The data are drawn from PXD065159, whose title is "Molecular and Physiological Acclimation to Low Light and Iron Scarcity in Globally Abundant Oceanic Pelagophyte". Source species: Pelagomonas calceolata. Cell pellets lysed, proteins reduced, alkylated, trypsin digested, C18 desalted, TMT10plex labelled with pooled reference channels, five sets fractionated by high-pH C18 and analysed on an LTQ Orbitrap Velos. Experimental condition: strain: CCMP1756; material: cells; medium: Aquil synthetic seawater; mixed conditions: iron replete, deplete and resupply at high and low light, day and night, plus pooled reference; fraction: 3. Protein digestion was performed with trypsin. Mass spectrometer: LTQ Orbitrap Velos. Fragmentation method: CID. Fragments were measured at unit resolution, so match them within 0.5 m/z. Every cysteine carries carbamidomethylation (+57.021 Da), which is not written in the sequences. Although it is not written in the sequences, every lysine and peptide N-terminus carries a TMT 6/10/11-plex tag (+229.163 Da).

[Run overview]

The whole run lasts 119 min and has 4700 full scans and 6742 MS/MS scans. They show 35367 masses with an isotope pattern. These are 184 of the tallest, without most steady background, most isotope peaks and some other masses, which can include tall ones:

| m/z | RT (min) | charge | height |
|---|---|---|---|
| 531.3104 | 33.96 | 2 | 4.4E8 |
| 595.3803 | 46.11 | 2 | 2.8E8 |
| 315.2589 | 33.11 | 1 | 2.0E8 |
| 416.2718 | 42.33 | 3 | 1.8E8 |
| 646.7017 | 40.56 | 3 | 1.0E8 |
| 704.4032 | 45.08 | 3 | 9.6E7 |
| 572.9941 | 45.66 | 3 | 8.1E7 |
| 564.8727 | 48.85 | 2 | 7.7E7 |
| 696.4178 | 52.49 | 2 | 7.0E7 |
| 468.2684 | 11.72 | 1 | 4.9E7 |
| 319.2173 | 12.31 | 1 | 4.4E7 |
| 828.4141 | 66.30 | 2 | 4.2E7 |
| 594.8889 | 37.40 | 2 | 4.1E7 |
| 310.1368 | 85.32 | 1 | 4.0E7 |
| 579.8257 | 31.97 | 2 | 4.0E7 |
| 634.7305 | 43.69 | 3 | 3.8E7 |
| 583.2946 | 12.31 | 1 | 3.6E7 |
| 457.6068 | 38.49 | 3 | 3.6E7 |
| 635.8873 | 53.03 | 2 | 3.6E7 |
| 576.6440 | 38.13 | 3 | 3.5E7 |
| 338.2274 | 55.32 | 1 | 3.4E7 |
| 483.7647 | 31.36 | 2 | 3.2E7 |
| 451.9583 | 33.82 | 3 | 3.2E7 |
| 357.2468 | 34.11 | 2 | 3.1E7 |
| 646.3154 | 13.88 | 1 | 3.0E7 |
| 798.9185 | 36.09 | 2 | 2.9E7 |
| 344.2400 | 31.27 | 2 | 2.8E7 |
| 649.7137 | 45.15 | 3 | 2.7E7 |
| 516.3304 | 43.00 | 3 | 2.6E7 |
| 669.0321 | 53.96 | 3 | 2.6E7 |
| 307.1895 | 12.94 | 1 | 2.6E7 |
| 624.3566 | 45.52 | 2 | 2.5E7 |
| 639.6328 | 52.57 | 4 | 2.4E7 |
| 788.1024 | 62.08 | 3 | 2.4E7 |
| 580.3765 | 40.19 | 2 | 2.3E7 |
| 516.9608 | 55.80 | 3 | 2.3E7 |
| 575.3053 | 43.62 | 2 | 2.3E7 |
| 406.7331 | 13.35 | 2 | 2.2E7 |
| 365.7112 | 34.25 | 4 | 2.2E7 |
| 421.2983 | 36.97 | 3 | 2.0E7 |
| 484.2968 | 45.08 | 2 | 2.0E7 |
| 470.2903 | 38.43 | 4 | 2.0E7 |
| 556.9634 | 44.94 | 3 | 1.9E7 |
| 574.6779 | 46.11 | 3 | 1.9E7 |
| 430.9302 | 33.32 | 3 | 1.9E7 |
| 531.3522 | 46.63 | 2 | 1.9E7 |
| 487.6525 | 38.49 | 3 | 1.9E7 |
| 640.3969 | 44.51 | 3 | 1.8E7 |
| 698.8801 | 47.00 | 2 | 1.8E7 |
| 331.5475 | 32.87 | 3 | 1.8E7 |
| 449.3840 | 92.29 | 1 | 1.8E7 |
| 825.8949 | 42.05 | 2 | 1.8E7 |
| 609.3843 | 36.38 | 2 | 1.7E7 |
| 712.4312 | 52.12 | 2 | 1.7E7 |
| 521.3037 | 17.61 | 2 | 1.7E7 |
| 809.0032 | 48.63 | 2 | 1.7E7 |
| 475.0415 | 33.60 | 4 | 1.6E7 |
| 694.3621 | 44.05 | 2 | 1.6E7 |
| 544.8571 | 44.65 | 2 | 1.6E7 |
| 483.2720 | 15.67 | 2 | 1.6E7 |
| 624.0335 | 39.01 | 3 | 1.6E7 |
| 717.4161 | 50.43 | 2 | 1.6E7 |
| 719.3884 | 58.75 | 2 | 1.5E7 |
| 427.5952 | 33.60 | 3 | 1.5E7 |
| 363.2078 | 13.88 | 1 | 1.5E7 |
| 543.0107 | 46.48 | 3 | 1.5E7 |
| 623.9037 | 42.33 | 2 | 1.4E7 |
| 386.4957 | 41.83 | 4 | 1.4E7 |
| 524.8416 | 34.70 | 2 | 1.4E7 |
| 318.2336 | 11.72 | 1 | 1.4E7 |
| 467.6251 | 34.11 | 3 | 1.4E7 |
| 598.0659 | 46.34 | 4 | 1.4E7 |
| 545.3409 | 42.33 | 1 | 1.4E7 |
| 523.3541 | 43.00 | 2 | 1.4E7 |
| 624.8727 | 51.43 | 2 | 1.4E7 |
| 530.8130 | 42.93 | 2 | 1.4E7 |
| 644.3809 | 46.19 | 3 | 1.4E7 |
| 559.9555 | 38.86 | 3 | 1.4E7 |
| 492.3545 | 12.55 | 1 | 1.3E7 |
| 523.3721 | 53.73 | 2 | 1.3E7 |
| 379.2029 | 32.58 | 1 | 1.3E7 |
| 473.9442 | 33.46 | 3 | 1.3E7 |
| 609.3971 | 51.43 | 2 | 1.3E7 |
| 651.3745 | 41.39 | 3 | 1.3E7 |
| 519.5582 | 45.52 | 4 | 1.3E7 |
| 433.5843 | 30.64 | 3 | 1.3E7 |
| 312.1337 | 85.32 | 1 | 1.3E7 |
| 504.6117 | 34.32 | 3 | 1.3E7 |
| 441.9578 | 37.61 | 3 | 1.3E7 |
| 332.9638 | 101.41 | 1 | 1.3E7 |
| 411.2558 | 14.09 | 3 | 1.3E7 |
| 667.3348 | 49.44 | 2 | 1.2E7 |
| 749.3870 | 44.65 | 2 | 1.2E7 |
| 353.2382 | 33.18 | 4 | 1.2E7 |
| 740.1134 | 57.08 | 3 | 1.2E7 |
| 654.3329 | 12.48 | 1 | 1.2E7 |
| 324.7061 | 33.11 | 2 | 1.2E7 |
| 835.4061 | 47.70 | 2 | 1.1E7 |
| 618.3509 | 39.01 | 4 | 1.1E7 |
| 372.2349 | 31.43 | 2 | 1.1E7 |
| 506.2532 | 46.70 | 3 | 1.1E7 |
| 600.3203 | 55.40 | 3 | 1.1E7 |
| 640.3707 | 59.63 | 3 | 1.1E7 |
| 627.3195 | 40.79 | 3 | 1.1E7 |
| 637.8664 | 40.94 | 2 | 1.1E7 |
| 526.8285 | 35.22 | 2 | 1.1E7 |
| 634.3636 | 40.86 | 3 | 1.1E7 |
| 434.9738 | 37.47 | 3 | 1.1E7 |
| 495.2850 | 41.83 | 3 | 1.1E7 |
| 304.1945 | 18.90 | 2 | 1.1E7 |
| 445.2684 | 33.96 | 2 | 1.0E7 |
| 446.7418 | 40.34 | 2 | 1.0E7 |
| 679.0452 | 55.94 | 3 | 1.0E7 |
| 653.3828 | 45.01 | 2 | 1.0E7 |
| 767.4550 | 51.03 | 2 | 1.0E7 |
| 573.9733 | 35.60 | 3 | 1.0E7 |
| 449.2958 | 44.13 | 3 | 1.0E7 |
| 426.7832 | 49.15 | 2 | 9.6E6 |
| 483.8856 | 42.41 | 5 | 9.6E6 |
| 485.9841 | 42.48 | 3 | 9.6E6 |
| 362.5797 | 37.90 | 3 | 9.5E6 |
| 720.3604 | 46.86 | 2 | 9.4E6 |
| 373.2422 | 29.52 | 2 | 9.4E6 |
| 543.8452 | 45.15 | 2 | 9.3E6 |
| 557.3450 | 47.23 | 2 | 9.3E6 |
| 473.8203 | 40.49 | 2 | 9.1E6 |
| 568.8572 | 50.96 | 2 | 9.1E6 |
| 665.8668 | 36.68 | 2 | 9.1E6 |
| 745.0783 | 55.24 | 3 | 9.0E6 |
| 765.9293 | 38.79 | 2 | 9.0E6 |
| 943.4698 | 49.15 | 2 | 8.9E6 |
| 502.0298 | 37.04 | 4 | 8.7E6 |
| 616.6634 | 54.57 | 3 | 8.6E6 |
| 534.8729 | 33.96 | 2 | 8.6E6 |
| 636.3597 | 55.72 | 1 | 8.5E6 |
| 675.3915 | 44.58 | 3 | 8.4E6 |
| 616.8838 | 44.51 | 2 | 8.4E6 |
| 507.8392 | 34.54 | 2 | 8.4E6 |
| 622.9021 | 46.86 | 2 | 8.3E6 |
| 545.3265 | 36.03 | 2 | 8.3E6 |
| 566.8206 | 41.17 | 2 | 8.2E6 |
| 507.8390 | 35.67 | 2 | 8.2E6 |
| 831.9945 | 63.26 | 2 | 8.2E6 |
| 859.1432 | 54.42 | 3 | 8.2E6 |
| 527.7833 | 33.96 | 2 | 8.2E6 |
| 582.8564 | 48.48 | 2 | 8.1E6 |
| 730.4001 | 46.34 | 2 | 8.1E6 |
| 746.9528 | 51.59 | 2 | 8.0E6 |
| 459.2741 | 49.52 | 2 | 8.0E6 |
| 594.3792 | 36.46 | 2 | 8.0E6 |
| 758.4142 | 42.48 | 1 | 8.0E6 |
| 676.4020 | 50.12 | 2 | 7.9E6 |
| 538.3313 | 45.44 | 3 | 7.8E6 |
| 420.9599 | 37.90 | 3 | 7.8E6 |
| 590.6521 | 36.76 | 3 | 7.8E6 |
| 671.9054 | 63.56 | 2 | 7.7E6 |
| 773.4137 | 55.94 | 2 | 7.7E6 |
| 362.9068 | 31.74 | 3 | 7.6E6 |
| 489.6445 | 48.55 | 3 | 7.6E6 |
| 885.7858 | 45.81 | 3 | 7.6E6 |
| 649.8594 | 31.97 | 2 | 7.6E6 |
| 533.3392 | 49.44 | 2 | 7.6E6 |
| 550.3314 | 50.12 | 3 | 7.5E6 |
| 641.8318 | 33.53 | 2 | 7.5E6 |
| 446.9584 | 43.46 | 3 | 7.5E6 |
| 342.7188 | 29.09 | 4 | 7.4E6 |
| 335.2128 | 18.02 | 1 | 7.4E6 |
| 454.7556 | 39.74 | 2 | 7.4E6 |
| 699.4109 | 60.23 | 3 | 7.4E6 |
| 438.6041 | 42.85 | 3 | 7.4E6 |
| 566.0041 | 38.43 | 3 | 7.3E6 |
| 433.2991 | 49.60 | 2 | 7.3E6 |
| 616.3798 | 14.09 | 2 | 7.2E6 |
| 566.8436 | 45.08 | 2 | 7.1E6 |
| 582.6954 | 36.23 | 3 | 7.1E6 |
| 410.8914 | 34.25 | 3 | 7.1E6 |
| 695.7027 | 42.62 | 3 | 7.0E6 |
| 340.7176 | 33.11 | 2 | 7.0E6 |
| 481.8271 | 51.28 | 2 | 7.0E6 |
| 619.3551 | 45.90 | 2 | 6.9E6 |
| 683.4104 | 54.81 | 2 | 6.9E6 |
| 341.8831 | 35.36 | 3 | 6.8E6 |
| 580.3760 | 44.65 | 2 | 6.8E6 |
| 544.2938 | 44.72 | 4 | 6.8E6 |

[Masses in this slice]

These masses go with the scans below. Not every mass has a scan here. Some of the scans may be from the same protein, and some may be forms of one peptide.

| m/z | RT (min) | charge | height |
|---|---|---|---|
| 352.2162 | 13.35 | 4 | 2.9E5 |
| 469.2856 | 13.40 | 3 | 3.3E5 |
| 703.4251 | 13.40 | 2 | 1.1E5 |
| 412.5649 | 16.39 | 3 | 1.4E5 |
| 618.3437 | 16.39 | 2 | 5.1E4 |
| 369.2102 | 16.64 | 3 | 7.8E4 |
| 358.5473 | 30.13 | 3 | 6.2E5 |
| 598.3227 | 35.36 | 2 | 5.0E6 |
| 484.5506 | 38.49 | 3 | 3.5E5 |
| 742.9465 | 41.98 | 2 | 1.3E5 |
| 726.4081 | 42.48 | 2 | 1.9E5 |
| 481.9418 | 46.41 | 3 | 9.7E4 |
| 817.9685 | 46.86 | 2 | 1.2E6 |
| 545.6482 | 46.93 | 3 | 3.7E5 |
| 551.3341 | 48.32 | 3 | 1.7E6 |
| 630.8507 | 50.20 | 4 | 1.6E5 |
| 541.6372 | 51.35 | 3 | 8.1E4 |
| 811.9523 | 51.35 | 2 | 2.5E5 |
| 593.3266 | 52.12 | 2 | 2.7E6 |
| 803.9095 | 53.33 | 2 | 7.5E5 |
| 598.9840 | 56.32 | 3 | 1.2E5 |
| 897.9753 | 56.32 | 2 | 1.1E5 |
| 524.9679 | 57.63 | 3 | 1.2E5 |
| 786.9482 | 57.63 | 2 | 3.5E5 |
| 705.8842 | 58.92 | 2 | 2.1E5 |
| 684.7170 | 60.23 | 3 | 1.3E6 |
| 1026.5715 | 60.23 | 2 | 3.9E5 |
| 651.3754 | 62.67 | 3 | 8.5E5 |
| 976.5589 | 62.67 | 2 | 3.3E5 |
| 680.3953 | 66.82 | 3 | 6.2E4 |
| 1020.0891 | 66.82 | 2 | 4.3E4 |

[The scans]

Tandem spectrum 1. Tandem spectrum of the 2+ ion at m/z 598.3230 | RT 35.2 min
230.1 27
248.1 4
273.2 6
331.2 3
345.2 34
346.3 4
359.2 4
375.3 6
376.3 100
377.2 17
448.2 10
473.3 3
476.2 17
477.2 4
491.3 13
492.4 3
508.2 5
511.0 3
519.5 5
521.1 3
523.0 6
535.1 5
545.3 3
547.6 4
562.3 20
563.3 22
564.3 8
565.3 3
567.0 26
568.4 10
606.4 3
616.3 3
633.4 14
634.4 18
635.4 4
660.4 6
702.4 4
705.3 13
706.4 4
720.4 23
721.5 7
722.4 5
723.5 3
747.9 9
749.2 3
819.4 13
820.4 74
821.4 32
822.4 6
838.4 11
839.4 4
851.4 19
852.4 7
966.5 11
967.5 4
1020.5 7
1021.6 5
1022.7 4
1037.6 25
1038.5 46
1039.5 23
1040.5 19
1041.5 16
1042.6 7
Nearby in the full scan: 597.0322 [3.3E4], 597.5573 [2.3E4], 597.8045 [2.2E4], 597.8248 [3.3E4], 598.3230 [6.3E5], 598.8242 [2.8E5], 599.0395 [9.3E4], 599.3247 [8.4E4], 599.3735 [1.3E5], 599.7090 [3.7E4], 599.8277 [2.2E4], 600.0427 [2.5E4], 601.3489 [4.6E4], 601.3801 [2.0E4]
Candidate peptides:
#1 DMSAADK (prob. 0.99)
Source protein: Uncharacterized protein (PECAL_5P16250, A0A8J2X370)
Fragment assignments:
345.2 b1
359.2 y1-NH3
376.3 y1
377.2 y1 iso1
448.2 a2
473.3 y2-H2O
476.2 b2
477.2 b2 iso1
491.3 y2
492.4 y2 iso1
562.3 y3
563.3 b3
564.3 b3 iso1
633.4 y4
634.4 b4
635.4 b4 iso1
702.4 y5-H2O
705.3 b5
706.4 b5 iso1
720.4 y5
721.5 y5 iso1
820.4 b6
821.4 b6 iso1
851.4 y6
852.4 y6 iso1

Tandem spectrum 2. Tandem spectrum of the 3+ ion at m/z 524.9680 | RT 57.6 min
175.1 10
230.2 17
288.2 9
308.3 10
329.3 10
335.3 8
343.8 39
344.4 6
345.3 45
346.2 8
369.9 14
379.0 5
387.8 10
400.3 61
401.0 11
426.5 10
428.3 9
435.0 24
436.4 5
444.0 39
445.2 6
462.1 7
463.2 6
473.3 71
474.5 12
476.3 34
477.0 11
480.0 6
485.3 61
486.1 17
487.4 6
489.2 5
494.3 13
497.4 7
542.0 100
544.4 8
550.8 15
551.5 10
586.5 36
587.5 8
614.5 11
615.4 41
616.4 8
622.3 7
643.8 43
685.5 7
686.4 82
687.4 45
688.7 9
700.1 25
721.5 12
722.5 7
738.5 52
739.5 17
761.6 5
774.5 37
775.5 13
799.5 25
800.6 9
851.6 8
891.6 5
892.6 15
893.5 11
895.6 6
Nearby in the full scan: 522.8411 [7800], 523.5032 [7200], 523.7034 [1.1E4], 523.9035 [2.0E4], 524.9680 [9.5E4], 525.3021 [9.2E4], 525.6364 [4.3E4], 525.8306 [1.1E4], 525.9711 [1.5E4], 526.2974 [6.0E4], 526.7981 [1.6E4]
Candidate peptides:
#1 NAEAAISTLQGLR (prob. 0.99)
Source protein: RRM domain-containing protein (PECAL_6P04420, A0A8J2T1L2)
Fragment assignments:
175.1 y1
288.2 y2
345.3 y3
387.8 y7(2+)
400.3 b6(2+)
444.0 b7(2+)
473.3 y4
474.5 y4 iso1
480.0 y9(2+)
485.3 b8-H2O(2+)
494.3 b8(2+)
542.0 b9-H2O(2+)
544.4 b3
550.8 b9(2+)
586.5 y5
587.5 y5 iso1
615.4 y12(2+) or b4
643.8 b11(2+)
686.4 b5
700.1 b12(2+)
774.5 y7
775.5 y7 iso1
799.5 b6
800.6 b6 iso1

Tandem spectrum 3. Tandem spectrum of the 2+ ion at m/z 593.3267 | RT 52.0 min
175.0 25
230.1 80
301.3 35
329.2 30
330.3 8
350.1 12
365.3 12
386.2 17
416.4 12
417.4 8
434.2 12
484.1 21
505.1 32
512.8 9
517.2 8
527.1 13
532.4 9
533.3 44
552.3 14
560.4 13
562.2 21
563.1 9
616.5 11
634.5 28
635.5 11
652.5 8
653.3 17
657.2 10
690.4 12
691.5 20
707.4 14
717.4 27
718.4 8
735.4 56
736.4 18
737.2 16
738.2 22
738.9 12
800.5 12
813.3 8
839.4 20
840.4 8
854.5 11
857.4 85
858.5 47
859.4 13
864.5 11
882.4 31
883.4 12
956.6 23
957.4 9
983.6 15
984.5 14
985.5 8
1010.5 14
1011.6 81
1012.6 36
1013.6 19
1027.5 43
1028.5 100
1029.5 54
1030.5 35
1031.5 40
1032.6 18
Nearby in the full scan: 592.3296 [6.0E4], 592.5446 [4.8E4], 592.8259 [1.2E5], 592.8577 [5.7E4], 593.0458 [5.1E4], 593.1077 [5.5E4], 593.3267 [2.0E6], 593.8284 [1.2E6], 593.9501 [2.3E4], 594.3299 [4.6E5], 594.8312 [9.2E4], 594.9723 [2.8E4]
Candidate peptides:
#1 VGFTTFER (prob. 0.99)
Source protein: UTP-monosaccharide-1-phosphate uridylyltransferase (PCAL00307_LOCUS7142, A0A7S4E5G9)
Fragment assignments:
175.0 y1
301.3 a1
329.2 b1
386.2 b2
434.2 y3-NH3
533.3 b3
552.3 y4
634.5 b4
635.5 b4 iso1
653.3 y5
707.4 a5
717.4 b5-H2O
718.4 b5-H2O iso1
735.4 b5
736.4 b5 iso1
800.5 y6
839.4 y7-H2O
854.5 a6
857.4 y7
858.5 y7 iso1
864.5 b6-H2O
882.4 b6
883.4 b6 iso1
1011.6 b7
1012.6 b7 iso1

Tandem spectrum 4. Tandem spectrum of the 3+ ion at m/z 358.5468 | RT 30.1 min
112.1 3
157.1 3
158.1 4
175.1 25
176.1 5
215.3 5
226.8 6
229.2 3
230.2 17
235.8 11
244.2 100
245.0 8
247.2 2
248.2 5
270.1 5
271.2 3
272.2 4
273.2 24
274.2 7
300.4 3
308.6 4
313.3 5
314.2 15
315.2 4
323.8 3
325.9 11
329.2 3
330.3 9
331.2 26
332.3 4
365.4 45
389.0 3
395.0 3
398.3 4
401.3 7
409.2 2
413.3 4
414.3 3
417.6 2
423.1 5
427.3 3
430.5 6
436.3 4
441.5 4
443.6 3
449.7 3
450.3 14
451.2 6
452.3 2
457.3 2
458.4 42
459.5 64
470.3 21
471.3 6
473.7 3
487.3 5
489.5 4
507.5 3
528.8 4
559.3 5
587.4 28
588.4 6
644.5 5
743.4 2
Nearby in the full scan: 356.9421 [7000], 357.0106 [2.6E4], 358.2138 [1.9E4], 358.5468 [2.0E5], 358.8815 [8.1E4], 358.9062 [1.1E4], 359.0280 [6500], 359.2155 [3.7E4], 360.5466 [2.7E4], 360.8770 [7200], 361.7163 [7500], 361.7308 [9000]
Candidate peptides:
#1 DLEGVRR (prob. 0.99)
Source protein: Uncharacterized protein (PECAL_2P14220, A0A8J2SBB4)
Fragment assignments:
175.1 y1
244.2 y4(2+) or y6(3+)
331.2 y2
365.4 y6(2+)
450.3 b6(2+)
458.4 b2
470.3 y4-NH3
471.3 y4-NH3 iso1
487.3 y4
587.4 b3
588.4 b3 iso1
644.5 b4
743.4 b5

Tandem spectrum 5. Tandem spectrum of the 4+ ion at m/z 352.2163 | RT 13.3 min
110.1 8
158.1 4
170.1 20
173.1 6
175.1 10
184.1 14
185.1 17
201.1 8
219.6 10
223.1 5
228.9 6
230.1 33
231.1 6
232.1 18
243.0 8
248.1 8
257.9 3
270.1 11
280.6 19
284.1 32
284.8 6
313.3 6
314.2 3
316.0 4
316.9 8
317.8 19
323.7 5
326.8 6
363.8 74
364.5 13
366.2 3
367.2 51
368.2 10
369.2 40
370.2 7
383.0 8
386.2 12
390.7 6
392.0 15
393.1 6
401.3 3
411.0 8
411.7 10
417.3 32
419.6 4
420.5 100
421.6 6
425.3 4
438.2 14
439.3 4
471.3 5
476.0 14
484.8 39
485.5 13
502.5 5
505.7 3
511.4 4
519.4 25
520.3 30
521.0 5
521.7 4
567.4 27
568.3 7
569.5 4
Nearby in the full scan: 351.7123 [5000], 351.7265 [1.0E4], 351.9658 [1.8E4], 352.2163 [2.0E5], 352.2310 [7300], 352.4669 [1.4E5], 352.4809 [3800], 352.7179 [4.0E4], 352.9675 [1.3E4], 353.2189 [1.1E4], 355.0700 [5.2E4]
Candidate peptides:
#1 HAEIKHGR (prob. 0.99)
Source protein: Uncharacterized protein (PECAL_5P16250, A0A8J2X370)
Fragment assignments:
110.1 imm. H
175.1 y1
184.1 b1(2+)
185.1 y3(2+)
219.6 b2(2+)
232.1 y2
284.1 b3(2+)
363.8 y4(2+)
367.2 b1
368.2 b1 iso1
369.2 y3
370.2 y3 iso1
420.5 y5(2+)
438.2 b2
439.3 b2 iso1
484.8 y6(2+)
519.4 b5(2+)
520.3 y7(2+)
567.4 b3
568.3 b3 iso1

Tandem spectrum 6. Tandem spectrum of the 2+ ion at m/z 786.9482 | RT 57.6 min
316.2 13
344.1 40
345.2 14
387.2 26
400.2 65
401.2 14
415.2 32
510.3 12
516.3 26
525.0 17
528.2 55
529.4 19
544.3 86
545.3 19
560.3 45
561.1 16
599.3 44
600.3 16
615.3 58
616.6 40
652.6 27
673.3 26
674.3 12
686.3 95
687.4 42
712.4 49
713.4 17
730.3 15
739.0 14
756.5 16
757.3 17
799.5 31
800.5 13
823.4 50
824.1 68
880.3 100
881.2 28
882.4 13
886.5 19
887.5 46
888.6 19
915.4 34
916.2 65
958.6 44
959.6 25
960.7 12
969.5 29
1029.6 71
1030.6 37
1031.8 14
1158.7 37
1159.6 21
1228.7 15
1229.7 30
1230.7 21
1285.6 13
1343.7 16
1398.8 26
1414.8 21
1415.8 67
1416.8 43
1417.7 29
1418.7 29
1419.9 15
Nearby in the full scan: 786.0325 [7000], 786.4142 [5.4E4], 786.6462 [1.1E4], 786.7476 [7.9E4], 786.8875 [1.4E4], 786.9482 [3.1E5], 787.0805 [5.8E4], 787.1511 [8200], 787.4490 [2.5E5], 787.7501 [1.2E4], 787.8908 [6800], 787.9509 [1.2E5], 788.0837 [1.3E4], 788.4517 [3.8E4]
The same neutral mass as scan 2, at another charge and at about the same time. Shared peaks include that scan's b3, b5, b6 and y3.
Candidate peptides:
#1 NAEAAISTLQGLR (prob. 0.99)
Source protein: RRM domain-containing protein (PECAL_6P04420, A0A8J2T1L2)
Fragment assignments:
316.2 a1
344.1 b1
345.2 y3
387.2 a2
415.2 b2
516.3 a3
544.3 b3
545.3 b3 iso1
615.3 b4
686.3 b5
687.4 y6
756.5 y7-H2O
799.5 b6
800.5 b6 iso1
886.5 b7
887.5 y8
888.6 y8 iso1
958.6 y9
959.6 y9 iso1
969.5 b8-H2O
1029.6 y10
1030.6 y10 iso1
1158.7 y11
1159.6 y11 iso1
1228.7 b10
1229.7 y12
1230.7 y12 iso1
1285.6 b11
1398.8 b12

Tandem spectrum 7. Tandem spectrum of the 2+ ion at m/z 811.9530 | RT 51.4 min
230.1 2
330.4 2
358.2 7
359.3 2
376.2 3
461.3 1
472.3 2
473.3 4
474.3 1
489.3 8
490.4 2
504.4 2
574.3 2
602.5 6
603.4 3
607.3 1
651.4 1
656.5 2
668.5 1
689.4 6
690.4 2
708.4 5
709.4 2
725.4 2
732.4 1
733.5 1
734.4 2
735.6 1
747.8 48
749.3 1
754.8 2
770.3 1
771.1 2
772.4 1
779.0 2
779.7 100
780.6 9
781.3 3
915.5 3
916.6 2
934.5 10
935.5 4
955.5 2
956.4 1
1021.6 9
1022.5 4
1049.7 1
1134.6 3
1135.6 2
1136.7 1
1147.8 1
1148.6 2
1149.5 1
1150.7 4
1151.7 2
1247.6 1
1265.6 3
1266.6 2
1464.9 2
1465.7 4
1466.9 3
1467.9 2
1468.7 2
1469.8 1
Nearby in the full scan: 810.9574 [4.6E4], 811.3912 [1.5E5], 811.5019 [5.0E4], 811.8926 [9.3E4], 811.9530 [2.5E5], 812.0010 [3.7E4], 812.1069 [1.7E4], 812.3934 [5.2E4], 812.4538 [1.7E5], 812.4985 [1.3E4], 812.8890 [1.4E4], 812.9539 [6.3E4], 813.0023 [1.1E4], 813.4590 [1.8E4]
Candidate peptides:
#1 QMISPEGFQK (prob. 0.99)
Source protein: peptidylprolyl isomerase (PECAL_2P30640, A0A8J2SNW8)
Fragment assignments:
358.2 b1
376.2 y1
489.3 b2
490.4 b2 iso1
602.5 b3
603.4 b3 iso1
651.4 y3
689.4 b4
708.4 y4
709.4 y4 iso1
915.5 b6
916.6 b6 iso1
934.5 y6
935.5 y6 iso1
1021.6 y7
1022.5 y7 iso1
1134.6 y8
1135.6 y8 iso1
1265.6 y9
1266.6 y9 iso1

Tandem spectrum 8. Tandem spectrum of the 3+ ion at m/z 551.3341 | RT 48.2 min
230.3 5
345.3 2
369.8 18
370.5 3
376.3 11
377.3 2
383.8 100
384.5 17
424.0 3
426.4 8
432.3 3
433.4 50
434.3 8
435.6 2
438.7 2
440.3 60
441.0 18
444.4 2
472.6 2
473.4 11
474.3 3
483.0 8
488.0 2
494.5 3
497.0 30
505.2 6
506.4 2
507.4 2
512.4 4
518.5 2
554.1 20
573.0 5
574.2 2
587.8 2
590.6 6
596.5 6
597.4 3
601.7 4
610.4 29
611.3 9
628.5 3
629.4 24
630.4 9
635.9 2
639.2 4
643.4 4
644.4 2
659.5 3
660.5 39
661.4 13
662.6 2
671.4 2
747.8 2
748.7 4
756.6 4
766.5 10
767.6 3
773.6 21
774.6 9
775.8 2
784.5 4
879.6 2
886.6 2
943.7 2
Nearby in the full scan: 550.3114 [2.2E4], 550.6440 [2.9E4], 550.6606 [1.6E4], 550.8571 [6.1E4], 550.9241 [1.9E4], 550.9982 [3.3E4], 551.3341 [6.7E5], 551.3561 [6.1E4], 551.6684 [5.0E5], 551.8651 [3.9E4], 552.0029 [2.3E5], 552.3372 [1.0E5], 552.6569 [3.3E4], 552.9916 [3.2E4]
Candidate peptides:
#1 QDGVHIINIGK (prob. 0.99)
Source protein: Small ribosomal subunit protein uS2 (PECAL_6P00210, A0A8J2SYU6)
Fragment assignments:
376.3 y1
377.3 y1 iso1
383.8 b5(2+)
433.4 y2
434.3 y2 iso1
440.3 b6(2+)
473.4 b2
474.3 b2 iso1
497.0 b7(2+)
554.1 b8(2+)
590.6 y9(2+)
610.4 b9(2+)
629.4 b4
630.4 b4 iso1
643.4 y4-NH3
644.4 y4-NH3 iso1
660.5 y4
661.4 y4 iso1
766.5 b5
767.6 b5 iso1
773.6 y5
774.6 y5 iso1
886.6 y6

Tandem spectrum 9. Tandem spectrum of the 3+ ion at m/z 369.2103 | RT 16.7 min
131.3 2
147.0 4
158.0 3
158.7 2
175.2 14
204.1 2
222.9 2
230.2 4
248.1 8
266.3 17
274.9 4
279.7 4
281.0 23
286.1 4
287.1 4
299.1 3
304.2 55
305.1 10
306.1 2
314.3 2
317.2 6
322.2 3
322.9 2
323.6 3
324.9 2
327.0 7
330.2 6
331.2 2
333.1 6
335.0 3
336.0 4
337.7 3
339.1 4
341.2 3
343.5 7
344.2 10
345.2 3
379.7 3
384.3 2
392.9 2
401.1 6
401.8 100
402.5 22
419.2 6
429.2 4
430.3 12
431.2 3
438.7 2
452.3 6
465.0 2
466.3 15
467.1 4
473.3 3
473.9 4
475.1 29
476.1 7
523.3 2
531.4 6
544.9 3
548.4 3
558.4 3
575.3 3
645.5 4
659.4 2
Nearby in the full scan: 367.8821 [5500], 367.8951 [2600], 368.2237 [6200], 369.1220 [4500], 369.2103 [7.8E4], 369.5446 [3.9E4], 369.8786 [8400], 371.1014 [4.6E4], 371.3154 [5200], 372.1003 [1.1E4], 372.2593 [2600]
Candidate peptides:
#1 SLTRDER (prob. 0.90)
#2 STIRDER (prob. 0.05)
Different peptides fit this precursor.
Source protein: DAAF9 N-terminal domain-containing protein (PECAL_6P08240, A0A8J2T1F3)
Fragment assignments for the leading candidate:
175.2 y1
266.3 b3(2+)
304.2 y2
317.2 b1
344.2 b4(2+)
401.8 b5(2+)
419.2 y3
430.3 b2
431.2 b2 iso1
466.3 b6(2+)
531.4 b3
575.3 y4

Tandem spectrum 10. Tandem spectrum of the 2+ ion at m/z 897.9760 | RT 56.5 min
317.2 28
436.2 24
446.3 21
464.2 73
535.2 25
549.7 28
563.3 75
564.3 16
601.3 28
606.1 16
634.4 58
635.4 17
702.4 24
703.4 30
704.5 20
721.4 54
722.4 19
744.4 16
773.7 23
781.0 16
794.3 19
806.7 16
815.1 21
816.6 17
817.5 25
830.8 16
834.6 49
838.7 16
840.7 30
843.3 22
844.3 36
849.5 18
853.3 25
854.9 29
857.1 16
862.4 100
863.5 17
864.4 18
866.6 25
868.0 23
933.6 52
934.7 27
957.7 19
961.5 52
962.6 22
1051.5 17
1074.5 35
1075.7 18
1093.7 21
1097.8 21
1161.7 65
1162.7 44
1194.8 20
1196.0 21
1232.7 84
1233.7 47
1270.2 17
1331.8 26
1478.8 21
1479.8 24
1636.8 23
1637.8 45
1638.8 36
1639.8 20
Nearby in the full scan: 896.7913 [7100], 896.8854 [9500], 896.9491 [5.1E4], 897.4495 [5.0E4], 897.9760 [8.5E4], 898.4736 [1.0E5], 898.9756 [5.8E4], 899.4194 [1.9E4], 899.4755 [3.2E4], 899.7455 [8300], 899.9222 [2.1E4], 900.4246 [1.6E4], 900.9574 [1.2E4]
Candidate peptides:
#1 SFVASLVCTPQGGSR (prob. 0.99)
Source protein: Uncharacterized protein (PECAL_2P14220, A0A8J2SBB4)
Fragment assignments:
317.2 b1
436.2 a2
446.3 b2-H2O
464.2 b2
535.2 a3
563.3 b3
564.3 b3 iso1
601.3 y6
634.4 b4
635.4 b4 iso1
702.4 y7
703.4 b5-H2O
721.4 b5
722.4 b5 iso1
816.6 b6-H2O
834.6 b6
862.4 y8
863.5 y8 iso1
933.6 b7
934.7 b7 iso1
961.5 y9
962.6 y9 iso1
1074.5 y10
1075.7 y10 iso1
1093.7 b8
1161.7 y11
1162.7 y11 iso1
1194.8 b9
1232.7 y12
1233.7 y12 iso1
1331.8 y13
1478.8 y14
1479.8 y14 iso1

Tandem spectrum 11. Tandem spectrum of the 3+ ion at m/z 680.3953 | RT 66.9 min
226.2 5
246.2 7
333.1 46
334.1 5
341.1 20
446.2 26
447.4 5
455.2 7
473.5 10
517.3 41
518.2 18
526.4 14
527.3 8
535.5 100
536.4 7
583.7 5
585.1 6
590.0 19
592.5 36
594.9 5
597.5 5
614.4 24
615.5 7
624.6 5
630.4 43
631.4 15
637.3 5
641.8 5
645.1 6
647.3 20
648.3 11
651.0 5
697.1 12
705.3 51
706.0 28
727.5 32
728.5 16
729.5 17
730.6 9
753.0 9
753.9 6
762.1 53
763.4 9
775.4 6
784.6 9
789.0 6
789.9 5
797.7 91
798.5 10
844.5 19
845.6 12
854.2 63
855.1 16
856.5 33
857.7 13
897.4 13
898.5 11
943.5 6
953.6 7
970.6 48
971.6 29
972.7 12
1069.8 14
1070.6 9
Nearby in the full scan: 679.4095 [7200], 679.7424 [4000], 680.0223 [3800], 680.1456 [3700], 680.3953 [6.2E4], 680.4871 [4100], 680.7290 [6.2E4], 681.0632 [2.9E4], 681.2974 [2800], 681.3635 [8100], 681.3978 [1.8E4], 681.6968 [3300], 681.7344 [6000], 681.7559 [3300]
Candidate peptides:
#1 VLTAIENPQDVIAISAR (prob. 0.99)
Source protein: Small ribosomal subunit protein uS2 (PECAL_6P00210, A0A8J2SYU6)
Fragment assignments:
246.2 y2
333.1 y3
446.2 y4
447.4 y4 iso1
517.3 y5
518.2 y5 iso1
535.5 y10(2+)
592.5 y11(2+)
614.4 b4
615.5 b4 iso1
630.4 y6
631.4 y6 iso1
705.3 b11(2+)
727.5 b5
728.5 b5 iso1
729.5 y7
730.6 y7 iso1
753.0 b12-H2O(2+)
762.1 b12(2+)
797.7 b13(2+)
844.5 y8
845.6 y8 iso1
854.2 b14(2+)
856.5 b6
857.7 b6 iso1
897.4 b15(2+)
953.6 b7-NH3
970.6 b7
971.6 b7 iso1

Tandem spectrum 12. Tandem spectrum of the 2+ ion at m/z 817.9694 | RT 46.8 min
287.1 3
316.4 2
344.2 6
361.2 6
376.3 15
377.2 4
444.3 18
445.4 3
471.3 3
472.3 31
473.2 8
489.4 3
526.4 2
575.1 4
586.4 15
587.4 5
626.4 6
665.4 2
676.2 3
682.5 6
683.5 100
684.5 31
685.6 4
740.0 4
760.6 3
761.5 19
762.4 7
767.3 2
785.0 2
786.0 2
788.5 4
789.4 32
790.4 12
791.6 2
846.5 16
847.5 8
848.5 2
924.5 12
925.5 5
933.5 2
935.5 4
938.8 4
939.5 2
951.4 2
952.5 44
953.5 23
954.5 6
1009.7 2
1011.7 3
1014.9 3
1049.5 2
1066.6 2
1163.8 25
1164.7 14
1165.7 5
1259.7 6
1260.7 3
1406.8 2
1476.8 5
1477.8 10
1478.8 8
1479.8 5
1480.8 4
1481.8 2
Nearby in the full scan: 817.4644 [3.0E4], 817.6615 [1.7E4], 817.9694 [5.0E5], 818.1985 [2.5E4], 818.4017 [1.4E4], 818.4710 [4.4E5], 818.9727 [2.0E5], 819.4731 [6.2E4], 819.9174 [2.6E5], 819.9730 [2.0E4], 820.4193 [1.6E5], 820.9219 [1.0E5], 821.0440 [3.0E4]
Candidate peptides:
#1 GGQPGYYPPIK (prob. 0.99)
Source protein: Uncharacterized protein (PECAL_5P16250, A0A8J2X370)
Fragment assignments:
287.1 b1
344.2 b2
376.3 y1
377.2 y1 iso1
444.3 a3
471.3 y2-H2O
472.3 b3
473.2 b3 iso1
489.4 y2
586.4 y3
587.4 y3 iso1
626.4 b5
665.4 y4-H2O
683.5 y4
684.5 y4 iso1
761.5 a6
789.4 b6
790.4 b6 iso1
846.5 y5
847.5 y5 iso1
924.5 a7
935.5 b7-NH3
952.5 b7
953.5 b7 iso1
1009.7 y6
1049.5 b8
1066.6 y7
1163.8 y8
1164.7 y8 iso1
1259.7 b10
1260.7 b10 iso1

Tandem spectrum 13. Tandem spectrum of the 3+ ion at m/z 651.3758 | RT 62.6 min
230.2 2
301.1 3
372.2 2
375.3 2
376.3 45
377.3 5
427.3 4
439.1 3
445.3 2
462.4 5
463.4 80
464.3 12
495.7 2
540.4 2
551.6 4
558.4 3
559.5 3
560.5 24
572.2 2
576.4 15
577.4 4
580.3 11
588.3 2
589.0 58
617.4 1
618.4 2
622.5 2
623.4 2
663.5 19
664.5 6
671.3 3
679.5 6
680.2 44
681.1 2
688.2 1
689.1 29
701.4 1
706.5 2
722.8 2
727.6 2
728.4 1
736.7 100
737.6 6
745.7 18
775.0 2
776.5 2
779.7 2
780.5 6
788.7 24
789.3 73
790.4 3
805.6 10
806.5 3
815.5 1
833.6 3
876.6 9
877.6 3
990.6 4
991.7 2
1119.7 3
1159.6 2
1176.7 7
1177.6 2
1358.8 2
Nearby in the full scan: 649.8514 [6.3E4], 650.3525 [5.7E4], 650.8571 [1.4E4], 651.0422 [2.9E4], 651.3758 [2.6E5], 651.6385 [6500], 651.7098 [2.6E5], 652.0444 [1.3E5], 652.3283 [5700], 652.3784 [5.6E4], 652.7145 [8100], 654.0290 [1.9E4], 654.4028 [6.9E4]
Candidate peptides:
#1 VTEFVANEGLSLSK (prob. 0.99)
Source protein: ACT domain-containing protein (PCAL00307_LOCUS12615, A0A7S3ZXI7)
Fragment assignments:
376.3 y1
377.3 y1 iso1
463.4 y2
464.3 y2 iso1
551.6 b8-H2O(2+)
558.4 y3-H2O
560.5 b8(2+)
576.4 y3
577.4 y3 iso1
589.0 b9(2+)
663.5 y4
664.5 y4 iso1
680.2 b11-H2O(2+)
689.1 b11(2+)
706.5 b4
736.7 b12-H2O(2+)
745.7 b12(2+)
776.5 y5
789.3 b13(2+)
805.6 b5
806.5 b5 iso1
833.6 y6
876.6 b6
877.6 b6 iso1
990.6 b7
991.7 b7 iso1
1119.7 b8
1176.7 b9
1177.6 b9 iso1

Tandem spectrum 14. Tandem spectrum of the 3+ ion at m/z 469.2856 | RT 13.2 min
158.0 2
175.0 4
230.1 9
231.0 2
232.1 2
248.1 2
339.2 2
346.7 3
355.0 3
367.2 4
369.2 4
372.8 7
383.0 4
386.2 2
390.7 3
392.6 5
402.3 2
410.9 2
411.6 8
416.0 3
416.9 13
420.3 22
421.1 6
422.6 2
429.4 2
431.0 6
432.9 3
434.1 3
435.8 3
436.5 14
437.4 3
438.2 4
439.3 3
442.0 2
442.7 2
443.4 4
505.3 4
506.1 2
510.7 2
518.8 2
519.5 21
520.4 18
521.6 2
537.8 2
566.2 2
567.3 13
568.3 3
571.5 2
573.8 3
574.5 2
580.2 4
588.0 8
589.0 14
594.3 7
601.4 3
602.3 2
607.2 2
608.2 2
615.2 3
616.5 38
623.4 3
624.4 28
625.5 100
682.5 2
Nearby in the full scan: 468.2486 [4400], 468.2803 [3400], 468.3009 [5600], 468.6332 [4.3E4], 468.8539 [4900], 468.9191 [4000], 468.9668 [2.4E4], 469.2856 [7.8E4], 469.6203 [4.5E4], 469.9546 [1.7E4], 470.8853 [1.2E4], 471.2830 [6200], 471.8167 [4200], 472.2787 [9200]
Same neutral mass as scan 5, at another charge and at about the same time. Recurring here: that scan's b1, b2, b3, b5(2+), y1 and y3.
Candidate peptides:
#1 HAEIKHGR (prob. 0.99)
Source protein: Uncharacterized protein (PECAL_5P16250, A0A8J2X370)
Fragment assignments:
158.0 y1-NH3
175.0 y1
367.2 b1
369.2 y3
420.3 y5(2+) or b2-H2O
438.2 b2
519.5 b5(2+)
567.3 b3
568.3 b3 iso1
588.0 b6(2+)
616.5 b7(2+)

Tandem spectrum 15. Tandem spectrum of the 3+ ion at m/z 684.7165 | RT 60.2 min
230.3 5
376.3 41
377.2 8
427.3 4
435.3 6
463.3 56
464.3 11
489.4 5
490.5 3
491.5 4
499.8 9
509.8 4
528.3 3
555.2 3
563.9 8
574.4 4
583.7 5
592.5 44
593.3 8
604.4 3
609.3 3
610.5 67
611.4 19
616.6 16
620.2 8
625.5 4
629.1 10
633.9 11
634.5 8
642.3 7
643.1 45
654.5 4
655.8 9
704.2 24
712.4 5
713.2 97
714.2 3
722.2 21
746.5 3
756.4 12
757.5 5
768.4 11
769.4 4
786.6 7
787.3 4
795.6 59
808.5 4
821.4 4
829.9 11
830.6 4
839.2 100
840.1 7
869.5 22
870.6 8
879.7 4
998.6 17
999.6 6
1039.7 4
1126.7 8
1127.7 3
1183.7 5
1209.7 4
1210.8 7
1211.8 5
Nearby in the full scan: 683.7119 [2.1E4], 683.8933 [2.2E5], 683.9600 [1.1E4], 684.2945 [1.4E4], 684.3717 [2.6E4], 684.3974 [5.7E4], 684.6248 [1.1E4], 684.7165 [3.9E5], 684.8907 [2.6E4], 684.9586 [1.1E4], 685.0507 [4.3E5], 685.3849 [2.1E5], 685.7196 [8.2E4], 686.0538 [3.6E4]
Candidate peptides:
#1 IGELNIEQGTSAFSK (prob. 0.99)
Source protein: Flavin-containing monooxygenase (PECAL_2P16160, A0A8J2SBC1)
Fragment assignments:
376.3 y1
377.2 y1 iso1
463.3 y2
464.3 y2 iso1
499.8 b7(2+)
563.9 b8(2+)
592.5 y9(2+) or b9(2+)
610.5 y3
611.4 y3 iso1
633.9 b10-H2O(2+)
642.3 b4
643.1 b10(2+)
713.2 b12-H2O(2+)
722.2 b12(2+)
756.4 b5
757.5 b5 iso1
768.4 y5
769.4 y5 iso1
786.6 b13-H2O(2+)
795.6 b13(2+)
829.9 b14-H2O(2+)
839.2 b14(2+)
869.5 y6 or b6
998.6 b7
999.6 b7 iso1
1126.7 b8
1127.7 b8 iso1

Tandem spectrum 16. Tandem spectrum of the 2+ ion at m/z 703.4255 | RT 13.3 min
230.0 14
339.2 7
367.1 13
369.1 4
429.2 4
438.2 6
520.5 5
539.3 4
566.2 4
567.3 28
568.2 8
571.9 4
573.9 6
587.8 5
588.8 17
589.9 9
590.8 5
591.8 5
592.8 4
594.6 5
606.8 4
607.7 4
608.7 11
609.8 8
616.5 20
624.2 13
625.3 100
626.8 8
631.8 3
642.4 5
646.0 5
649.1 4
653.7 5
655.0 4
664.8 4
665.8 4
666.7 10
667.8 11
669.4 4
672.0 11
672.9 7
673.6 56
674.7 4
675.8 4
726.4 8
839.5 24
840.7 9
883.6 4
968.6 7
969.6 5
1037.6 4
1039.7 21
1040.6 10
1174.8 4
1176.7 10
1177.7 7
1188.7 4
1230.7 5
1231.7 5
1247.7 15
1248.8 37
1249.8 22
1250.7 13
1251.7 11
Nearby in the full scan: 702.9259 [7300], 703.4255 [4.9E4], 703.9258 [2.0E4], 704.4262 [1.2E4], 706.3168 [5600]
Same neutral mass as scan 5, at another charge and at about the same time. Recurring here: scan 5's b1, b2, b3, y3 and y7(2+).
Candidate peptides:
#1 HAEIKHGR (prob. 0.99)
Source protein: Uncharacterized protein (PECAL_5P16250, A0A8J2X370)
Fragment assignments:
339.2 a1
367.1 b1
369.1 y3
438.2 b2
520.5 y7(2+)
539.3 a3
567.3 b3
568.2 b3 iso1
616.5 b7(2+)
726.4 y4
839.5 y5
840.7 y5 iso1
968.6 y6
969.6 y6 iso1
1037.6 b5
1039.7 y7
1040.6 y7 iso1
1174.8 b6
1231.7 b7

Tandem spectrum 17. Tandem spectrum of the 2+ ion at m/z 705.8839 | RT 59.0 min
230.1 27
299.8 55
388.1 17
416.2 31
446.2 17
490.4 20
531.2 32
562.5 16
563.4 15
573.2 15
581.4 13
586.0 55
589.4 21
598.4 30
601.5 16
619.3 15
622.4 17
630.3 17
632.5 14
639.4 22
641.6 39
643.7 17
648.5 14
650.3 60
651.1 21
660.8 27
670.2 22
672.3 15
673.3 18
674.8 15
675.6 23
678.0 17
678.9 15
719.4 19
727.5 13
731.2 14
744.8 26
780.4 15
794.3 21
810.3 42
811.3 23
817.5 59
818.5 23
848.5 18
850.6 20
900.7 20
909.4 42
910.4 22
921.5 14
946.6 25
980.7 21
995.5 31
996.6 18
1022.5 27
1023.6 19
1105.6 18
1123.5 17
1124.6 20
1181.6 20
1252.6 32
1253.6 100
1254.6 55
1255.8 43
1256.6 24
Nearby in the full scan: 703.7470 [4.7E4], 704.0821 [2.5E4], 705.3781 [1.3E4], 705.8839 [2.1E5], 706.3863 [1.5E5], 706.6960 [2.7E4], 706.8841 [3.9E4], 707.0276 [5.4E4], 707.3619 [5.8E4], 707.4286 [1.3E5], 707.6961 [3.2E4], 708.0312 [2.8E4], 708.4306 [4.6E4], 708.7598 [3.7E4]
Candidate peptides:
#1 GEFSCVLTLR (prob. 0.99)
Source protein: C2 domain-containing protein (PECAL_3P12100, A0A8J2SQ15)
Fragment assignments:
388.1 a2
416.2 b2
601.5 y5
650.3 b4
810.3 b5
811.3 b5 iso1
848.5 y7
909.4 b6
910.4 b6 iso1
995.5 y8
996.6 y8 iso1
1022.5 b7
1023.6 b7 iso1
1105.6 b8-H2O
1123.5 b8
1124.6 y9

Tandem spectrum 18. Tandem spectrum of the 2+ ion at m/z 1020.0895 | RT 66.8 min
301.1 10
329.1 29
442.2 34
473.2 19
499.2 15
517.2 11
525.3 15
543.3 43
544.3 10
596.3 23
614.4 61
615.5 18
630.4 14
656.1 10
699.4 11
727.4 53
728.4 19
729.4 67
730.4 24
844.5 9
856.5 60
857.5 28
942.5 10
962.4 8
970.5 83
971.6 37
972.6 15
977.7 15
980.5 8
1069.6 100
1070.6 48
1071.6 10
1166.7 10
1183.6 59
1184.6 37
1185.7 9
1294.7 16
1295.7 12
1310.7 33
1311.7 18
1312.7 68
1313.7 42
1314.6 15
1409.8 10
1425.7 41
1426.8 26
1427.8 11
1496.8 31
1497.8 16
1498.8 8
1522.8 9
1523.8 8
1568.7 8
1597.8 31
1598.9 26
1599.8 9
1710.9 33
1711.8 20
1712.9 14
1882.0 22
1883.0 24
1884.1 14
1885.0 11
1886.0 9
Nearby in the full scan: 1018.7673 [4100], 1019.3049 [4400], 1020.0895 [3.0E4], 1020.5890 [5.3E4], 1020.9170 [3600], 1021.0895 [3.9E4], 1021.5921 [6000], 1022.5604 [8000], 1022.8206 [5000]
The same neutral mass as scan 11, in a different charge state and at about the same time. Shared peaks include scan 11's b4, b5, b6, b7, y5, y6, y7 and y8.
Candidate peptides:
#1 VLTAIENPQDVIAISAR (prob. 0.99)
Source protein: Small ribosomal subunit protein uS2 (PECAL_6P00210, A0A8J2SYU6)
Fragment assignments:
301.1 a1
329.1 b1
442.2 b2
499.2 y5-H2O
517.2 y5
525.3 b3-H2O
543.3 b3
544.3 b3 iso1
596.3 b4-H2O
614.4 b4
615.5 b4 iso1
630.4 y6
699.4 a5
727.4 b5
728.4 b5 iso1
729.4 y7
730.4 y7 iso1
844.5 y8
856.5 b6
857.5 b6 iso1
942.5 a7
970.5 b7
971.6 b7 iso1
1069.6 y10
1070.6 y10 iso1
1166.7 y11-NH3
1183.6 y11
1184.6 y11 iso1
1294.7 y12-H2O
1310.7 b10
1311.7 b10 iso1
1312.7 y12
1313.7 y12 iso1
1409.8 b11
1425.7 y13
1426.8 y13 iso1
1496.8 y14
1497.8 y14 iso1
1522.8 b12
1523.8 b12 iso1
1597.8 y15
1598.9 y15 iso1
1710.9 y16
1711.8 y16 iso1

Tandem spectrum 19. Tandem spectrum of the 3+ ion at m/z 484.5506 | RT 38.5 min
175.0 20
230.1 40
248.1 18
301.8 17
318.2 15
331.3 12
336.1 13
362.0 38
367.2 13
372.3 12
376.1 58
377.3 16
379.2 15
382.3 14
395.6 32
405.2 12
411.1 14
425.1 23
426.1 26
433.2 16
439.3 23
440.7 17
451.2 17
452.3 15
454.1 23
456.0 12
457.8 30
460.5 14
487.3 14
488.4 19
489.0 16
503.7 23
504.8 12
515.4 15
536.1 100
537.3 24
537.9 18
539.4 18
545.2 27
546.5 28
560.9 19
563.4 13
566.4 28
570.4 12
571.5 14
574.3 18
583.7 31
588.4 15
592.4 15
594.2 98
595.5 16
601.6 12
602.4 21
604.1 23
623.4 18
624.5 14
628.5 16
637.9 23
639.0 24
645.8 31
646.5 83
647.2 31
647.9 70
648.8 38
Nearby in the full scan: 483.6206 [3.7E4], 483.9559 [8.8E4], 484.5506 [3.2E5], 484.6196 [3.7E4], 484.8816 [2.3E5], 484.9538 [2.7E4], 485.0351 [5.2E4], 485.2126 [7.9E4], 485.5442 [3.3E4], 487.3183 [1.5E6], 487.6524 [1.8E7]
Candidate peptides: no confident match

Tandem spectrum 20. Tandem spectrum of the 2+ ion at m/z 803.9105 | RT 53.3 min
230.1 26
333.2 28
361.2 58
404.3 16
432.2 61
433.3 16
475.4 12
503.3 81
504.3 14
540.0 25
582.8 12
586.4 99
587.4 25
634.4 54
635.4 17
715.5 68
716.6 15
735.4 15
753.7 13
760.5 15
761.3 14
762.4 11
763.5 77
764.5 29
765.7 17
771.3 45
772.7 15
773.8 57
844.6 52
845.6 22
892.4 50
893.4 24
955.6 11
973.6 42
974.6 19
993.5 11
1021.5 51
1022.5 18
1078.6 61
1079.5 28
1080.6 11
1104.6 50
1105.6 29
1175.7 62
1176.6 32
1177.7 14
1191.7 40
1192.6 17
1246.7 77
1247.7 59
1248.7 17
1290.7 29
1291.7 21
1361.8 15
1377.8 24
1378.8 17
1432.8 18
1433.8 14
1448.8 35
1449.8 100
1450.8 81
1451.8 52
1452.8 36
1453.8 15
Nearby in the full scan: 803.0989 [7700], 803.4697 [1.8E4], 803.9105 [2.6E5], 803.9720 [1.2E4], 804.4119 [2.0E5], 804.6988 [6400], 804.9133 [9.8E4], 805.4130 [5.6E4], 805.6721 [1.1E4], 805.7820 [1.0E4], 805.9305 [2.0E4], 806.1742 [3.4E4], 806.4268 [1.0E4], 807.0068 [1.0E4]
Candidate peptides:
#1 MAAMEEEGLVAAR (prob. 0.99)
Source protein: UTP-monosaccharide-1-phosphate uridylyltransferase (PCAL00307_LOCUS7142, A0A7S4E5G9)
Fragment assignments:
333.2 a1
361.2 b1
404.3 a2
432.2 b2
433.3 b2 iso1
475.4 a3
503.3 b3
504.3 b3 iso1
586.4 y6
587.4 y6 iso1
634.4 b4
635.4 b4 iso1
715.5 y7
716.6 y7 iso1
735.4 a5
763.5 b5
764.5 b5 iso1
844.6 y8
845.6 y8 iso1
892.4 b6
893.4 b6 iso1
955.6 y9-H2O
973.6 y9
974.6 y9 iso1
993.5 a7
1021.5 b7
1022.5 b7 iso1
1078.6 b8
1079.5 b8 iso1
1104.6 y10
1105.6 y10 iso1
1175.7 y11
1176.6 y11 iso1
1191.7 b9
1192.6 b9 iso1
1246.7 y12
1247.7 y12 iso1
1290.7 b10
1291.7 b10 iso1
1361.8 b11
1432.8 b12
1433.8 b12 iso1

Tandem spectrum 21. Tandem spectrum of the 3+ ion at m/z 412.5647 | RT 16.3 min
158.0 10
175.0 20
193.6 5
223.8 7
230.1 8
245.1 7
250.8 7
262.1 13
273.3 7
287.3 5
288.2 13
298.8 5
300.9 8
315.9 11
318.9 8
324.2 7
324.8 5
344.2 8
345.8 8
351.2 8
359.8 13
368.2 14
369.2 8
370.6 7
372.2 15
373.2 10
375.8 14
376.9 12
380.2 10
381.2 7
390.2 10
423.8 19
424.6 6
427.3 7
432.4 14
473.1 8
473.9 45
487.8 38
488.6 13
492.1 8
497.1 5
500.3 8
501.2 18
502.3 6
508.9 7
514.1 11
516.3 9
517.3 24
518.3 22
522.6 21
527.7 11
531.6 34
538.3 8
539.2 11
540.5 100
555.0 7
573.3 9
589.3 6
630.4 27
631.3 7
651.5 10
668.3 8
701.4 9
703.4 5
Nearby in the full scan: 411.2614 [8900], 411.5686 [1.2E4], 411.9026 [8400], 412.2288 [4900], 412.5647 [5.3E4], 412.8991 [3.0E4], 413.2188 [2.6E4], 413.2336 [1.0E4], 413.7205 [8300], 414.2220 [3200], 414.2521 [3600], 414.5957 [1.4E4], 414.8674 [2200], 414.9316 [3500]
Candidate peptides:
#1 RFGGAQQSR (prob. 0.99)
Source protein: Nascent polypeptide-associated complex subunit beta (PECAL_4P08620, A0A8J2WZC4)
Fragment assignments:
175.0 y1
245.1 y2-NH3
262.1 y2
359.8 b5(2+)
372.2 y3-H2O
390.2 y3
423.8 b6(2+)
487.8 b7(2+)
516.3 b2-NH3
531.6 b8(2+)
573.3 b3-NH3
589.3 y5
703.4 y7

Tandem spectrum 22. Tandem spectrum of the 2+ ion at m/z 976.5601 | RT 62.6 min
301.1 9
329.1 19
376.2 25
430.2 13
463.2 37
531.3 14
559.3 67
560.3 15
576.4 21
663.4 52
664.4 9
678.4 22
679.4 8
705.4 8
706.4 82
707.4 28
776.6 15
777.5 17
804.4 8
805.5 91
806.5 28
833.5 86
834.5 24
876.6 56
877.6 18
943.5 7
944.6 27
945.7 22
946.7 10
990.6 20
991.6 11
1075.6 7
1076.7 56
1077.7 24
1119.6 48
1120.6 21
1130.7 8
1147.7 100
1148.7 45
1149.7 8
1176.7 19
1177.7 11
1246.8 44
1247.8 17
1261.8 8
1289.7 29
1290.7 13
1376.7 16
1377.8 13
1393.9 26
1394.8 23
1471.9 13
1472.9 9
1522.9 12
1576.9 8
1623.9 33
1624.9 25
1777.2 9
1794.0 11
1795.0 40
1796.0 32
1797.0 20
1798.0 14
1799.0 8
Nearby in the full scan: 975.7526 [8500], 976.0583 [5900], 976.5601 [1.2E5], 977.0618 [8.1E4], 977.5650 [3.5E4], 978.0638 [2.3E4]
Same neutral mass as scan 13, in a different charge state and at about the same time. The peaks in common include that scan's b8, b9, y1, y2, y3, y4, y5 and y6.
Candidate peptides:
#1 VTEFVANEGLSLSK (prob. 0.99)
Source protein: ACT domain-containing protein (PCAL00307_LOCUS12615, A0A7S3ZXI7)
Fragment assignments:
301.1 a1
329.1 b1
376.2 y1
430.2 b2
463.2 y2
531.3 a3
559.3 b3
560.3 b3 iso1
576.4 y3
663.4 y4
664.4 y4 iso1
678.4 a4
706.4 b4
707.4 b4 iso1
776.6 y5
777.5 a5
805.5 b5
806.5 b5 iso1
833.5 y6
834.5 y6 iso1
876.6 b6
877.6 b6 iso1
944.6 y7-H2O
990.6 b7
991.6 b7 iso1
1076.7 y8
1077.7 y8 iso1
1119.6 b8
1120.6 b8 iso1
1130.7 y9-NH3
1147.7 y9
1148.7 y9 iso1
1176.7 b9
1177.7 b9 iso1
1246.8 y10
1247.8 y10 iso1
1261.8 a10
1289.7 b10
1290.7 b10 iso1
1376.7 b11
1377.8 b11 iso1
1393.9 y11
1394.8 y11 iso1
1471.9 b12-H2O
1472.9 b12-H2O iso1
1522.9 y12
1576.9 b13
1623.9 y13
1624.9 y13 iso1

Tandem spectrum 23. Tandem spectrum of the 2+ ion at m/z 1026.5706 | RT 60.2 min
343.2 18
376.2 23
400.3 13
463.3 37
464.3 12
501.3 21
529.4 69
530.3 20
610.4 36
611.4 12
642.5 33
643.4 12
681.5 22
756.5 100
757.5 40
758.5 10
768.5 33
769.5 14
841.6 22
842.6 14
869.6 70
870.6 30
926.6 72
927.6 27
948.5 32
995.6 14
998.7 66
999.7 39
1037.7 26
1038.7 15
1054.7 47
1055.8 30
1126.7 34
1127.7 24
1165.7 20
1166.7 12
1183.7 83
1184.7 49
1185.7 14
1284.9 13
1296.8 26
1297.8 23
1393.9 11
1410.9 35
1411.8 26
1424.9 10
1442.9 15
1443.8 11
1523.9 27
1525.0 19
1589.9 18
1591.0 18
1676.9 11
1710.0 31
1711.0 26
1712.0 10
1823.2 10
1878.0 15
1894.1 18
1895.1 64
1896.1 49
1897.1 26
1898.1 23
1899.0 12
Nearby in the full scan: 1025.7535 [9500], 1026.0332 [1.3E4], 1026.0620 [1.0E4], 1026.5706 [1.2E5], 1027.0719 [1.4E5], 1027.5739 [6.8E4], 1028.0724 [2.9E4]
Same neutral mass as scan 15, at another charge and at about the same time. The peaks in common include that scan's b4, b5, b7, b8, y1, y2, y3 and y5.
Candidate peptides:
#1 IGELNIEQGTSAFSK (prob. 0.99)
Source protein: Flavin-containing monooxygenase (PECAL_2P16160, A0A8J2SBC1)
Fragment assignments:
343.2 b1
376.2 y1
400.3 b2
463.3 y2
464.3 y2 iso1
501.3 a3
529.4 b3
530.3 b3 iso1
610.4 y3
611.4 y3 iso1
642.5 b4
643.4 b4 iso1
681.5 y4
756.5 b5
757.5 b5 iso1
768.5 y5
769.5 y5 iso1
841.6 a6
869.6 y6 or b6
926.6 y7
927.6 y7 iso1
998.7 b7
999.7 b7 iso1
1037.7 y8-NH3
1038.7 y8-NH3 iso1
1054.7 y8
1055.8 y8 iso1
1126.7 b8
1127.7 b8 iso1
1165.7 b9-H2O
1183.7 y9
1184.7 y9 iso1
1284.9 b10
1296.8 y10
1297.8 y10 iso1
1410.9 y11
1411.8 y11 iso1
1424.9 b12-H2O
1442.9 b12
1443.8 b12 iso1
1523.9 y12
1525.0 y12 iso1
1589.9 b13
1591.0 b13 iso1
1676.9 b14
1710.0 y14
1711.0 y14 iso1

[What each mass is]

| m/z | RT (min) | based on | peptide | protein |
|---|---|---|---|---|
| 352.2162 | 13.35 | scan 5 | HAEIKHGR | Uncharacterized protein (A0A8J2X370) |
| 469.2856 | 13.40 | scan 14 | HAEIKHGR | Uncharacterized protein (A0A8J2X370) |
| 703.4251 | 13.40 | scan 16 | HAEIKHGR | Uncharacterized protein (A0A8J2X370) |
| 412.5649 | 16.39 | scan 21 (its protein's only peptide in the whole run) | RFGGAQQSR | Nascent polypeptide-associated complex subunit beta (A0A8J2WZC4) (rests on one peptide) |
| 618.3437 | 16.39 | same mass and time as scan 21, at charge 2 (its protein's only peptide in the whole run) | RFGGAQQSR | Nascent polypeptide-associated complex subunit beta (A0A8J2WZC4) (rests on one peptide) |
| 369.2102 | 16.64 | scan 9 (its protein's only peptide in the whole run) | SLTRDER | DAAF9 N-terminal domain-containing protein (A0A8J2T1F3) (rests on one peptide) |
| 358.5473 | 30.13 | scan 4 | DLEGVRR | Uncharacterized protein (A0A8J2SBB4) |
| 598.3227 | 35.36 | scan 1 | DMSAADK | Uncharacterized protein (A0A8J2X370) |
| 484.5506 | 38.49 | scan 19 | no label | - |
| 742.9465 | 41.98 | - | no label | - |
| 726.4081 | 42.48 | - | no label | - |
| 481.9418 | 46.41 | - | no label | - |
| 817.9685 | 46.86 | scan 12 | GGQPGYYPPIK | Uncharacterized protein (A0A8J2X370) |
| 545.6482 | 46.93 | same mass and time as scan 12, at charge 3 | GGQPGYYPPIK | Uncharacterized protein (A0A8J2X370) |
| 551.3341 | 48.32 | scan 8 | QDGVHIINIGK | Small ribosomal subunit protein uS2 (A0A8J2SYU6) |
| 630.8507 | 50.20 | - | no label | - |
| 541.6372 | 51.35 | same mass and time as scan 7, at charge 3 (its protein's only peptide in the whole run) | QMISPEGFQK | peptidylprolyl isomerase (A0A8J2SNW8) (rests on one peptide) |
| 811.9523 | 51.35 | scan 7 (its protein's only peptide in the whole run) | QMISPEGFQK | peptidylprolyl isomerase (A0A8J2SNW8) (rests on one peptide) |
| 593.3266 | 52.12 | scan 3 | VGFTTFER | UTP-monosaccharide-1-phosphate uridylyltransferase (A0A7S4E5G9) |
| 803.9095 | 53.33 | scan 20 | MAAMEEEGLVAAR | UTP-monosaccharide-1-phosphate uridylyltransferase (A0A7S4E5G9) |
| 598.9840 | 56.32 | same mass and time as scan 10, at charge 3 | SFVASLVCTPQGGSR | Uncharacterized protein (A0A8J2SBB4) |
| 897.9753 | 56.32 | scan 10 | SFVASLVCTPQGGSR | Uncharacterized protein (A0A8J2SBB4) |
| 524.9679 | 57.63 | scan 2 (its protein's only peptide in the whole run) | NAEAAISTLQGLR | RRM domain-containing protein (A0A8J2T1L2) (rests on one peptide) |
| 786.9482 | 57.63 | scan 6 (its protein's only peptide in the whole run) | NAEAAISTLQGLR | RRM domain-containing protein (A0A8J2T1L2) (rests on one peptide) |
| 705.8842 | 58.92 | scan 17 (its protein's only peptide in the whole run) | GEFSCVLTLR | C2 domain-containing protein (A0A8J2SQ15) (rests on one peptide) |
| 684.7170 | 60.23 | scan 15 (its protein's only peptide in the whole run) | IGELNIEQGTSAFSK | Flavin-containing monooxygenase (A0A8J2SBC1) (rests on one peptide) |
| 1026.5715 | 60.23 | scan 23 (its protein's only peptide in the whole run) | IGELNIEQGTSAFSK | Flavin-containing monooxygenase (A0A8J2SBC1) (rests on one peptide) |
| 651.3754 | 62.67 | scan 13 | VTEFVANEGLSLSK | ACT domain-containing protein (A0A7S3ZXI7) |
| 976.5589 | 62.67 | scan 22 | VTEFVANEGLSLSK | ACT domain-containing protein (A0A7S3ZXI7) |
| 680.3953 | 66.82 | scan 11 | VLTAIENPQDVIAISAR | Small ribosomal subunit protein uS2 (A0A8J2SYU6) |
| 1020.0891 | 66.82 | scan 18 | VLTAIENPQDVIAISAR | Small ribosomal subunit protein uS2 (A0A8J2SYU6) |

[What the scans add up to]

- Scans 1, 5, 12, 14 and 16: 3 peptides of Uncharacterized protein (PECAL_5P16250, A0A8J2X370). These scans cover residues 197-204, 285-295 and 318-324 of its 406 residues.
- Scans 3 and 20: 2 peptides of UTP-monosaccharide-1-phosphate uridylyltransferase (PCAL00307_LOCUS7142, A0A7S4E5G9). These scans cover residues 151-163 and 470-477 of its 673 residues.
- Scans 4 and 10: 2 peptides of Uncharacterized protein (PECAL_2P14220, A0A8J2SBB4). These scans cover residues 119-133 and 203-209 of its 312 residues.
- Scans 8, 11 and 18: 2 peptides of Small ribosomal subunit protein uS2 (PECAL_6P00210, A0A8J2SYU6). These scans cover residues 114-124 and 135-151 of its 359 residues.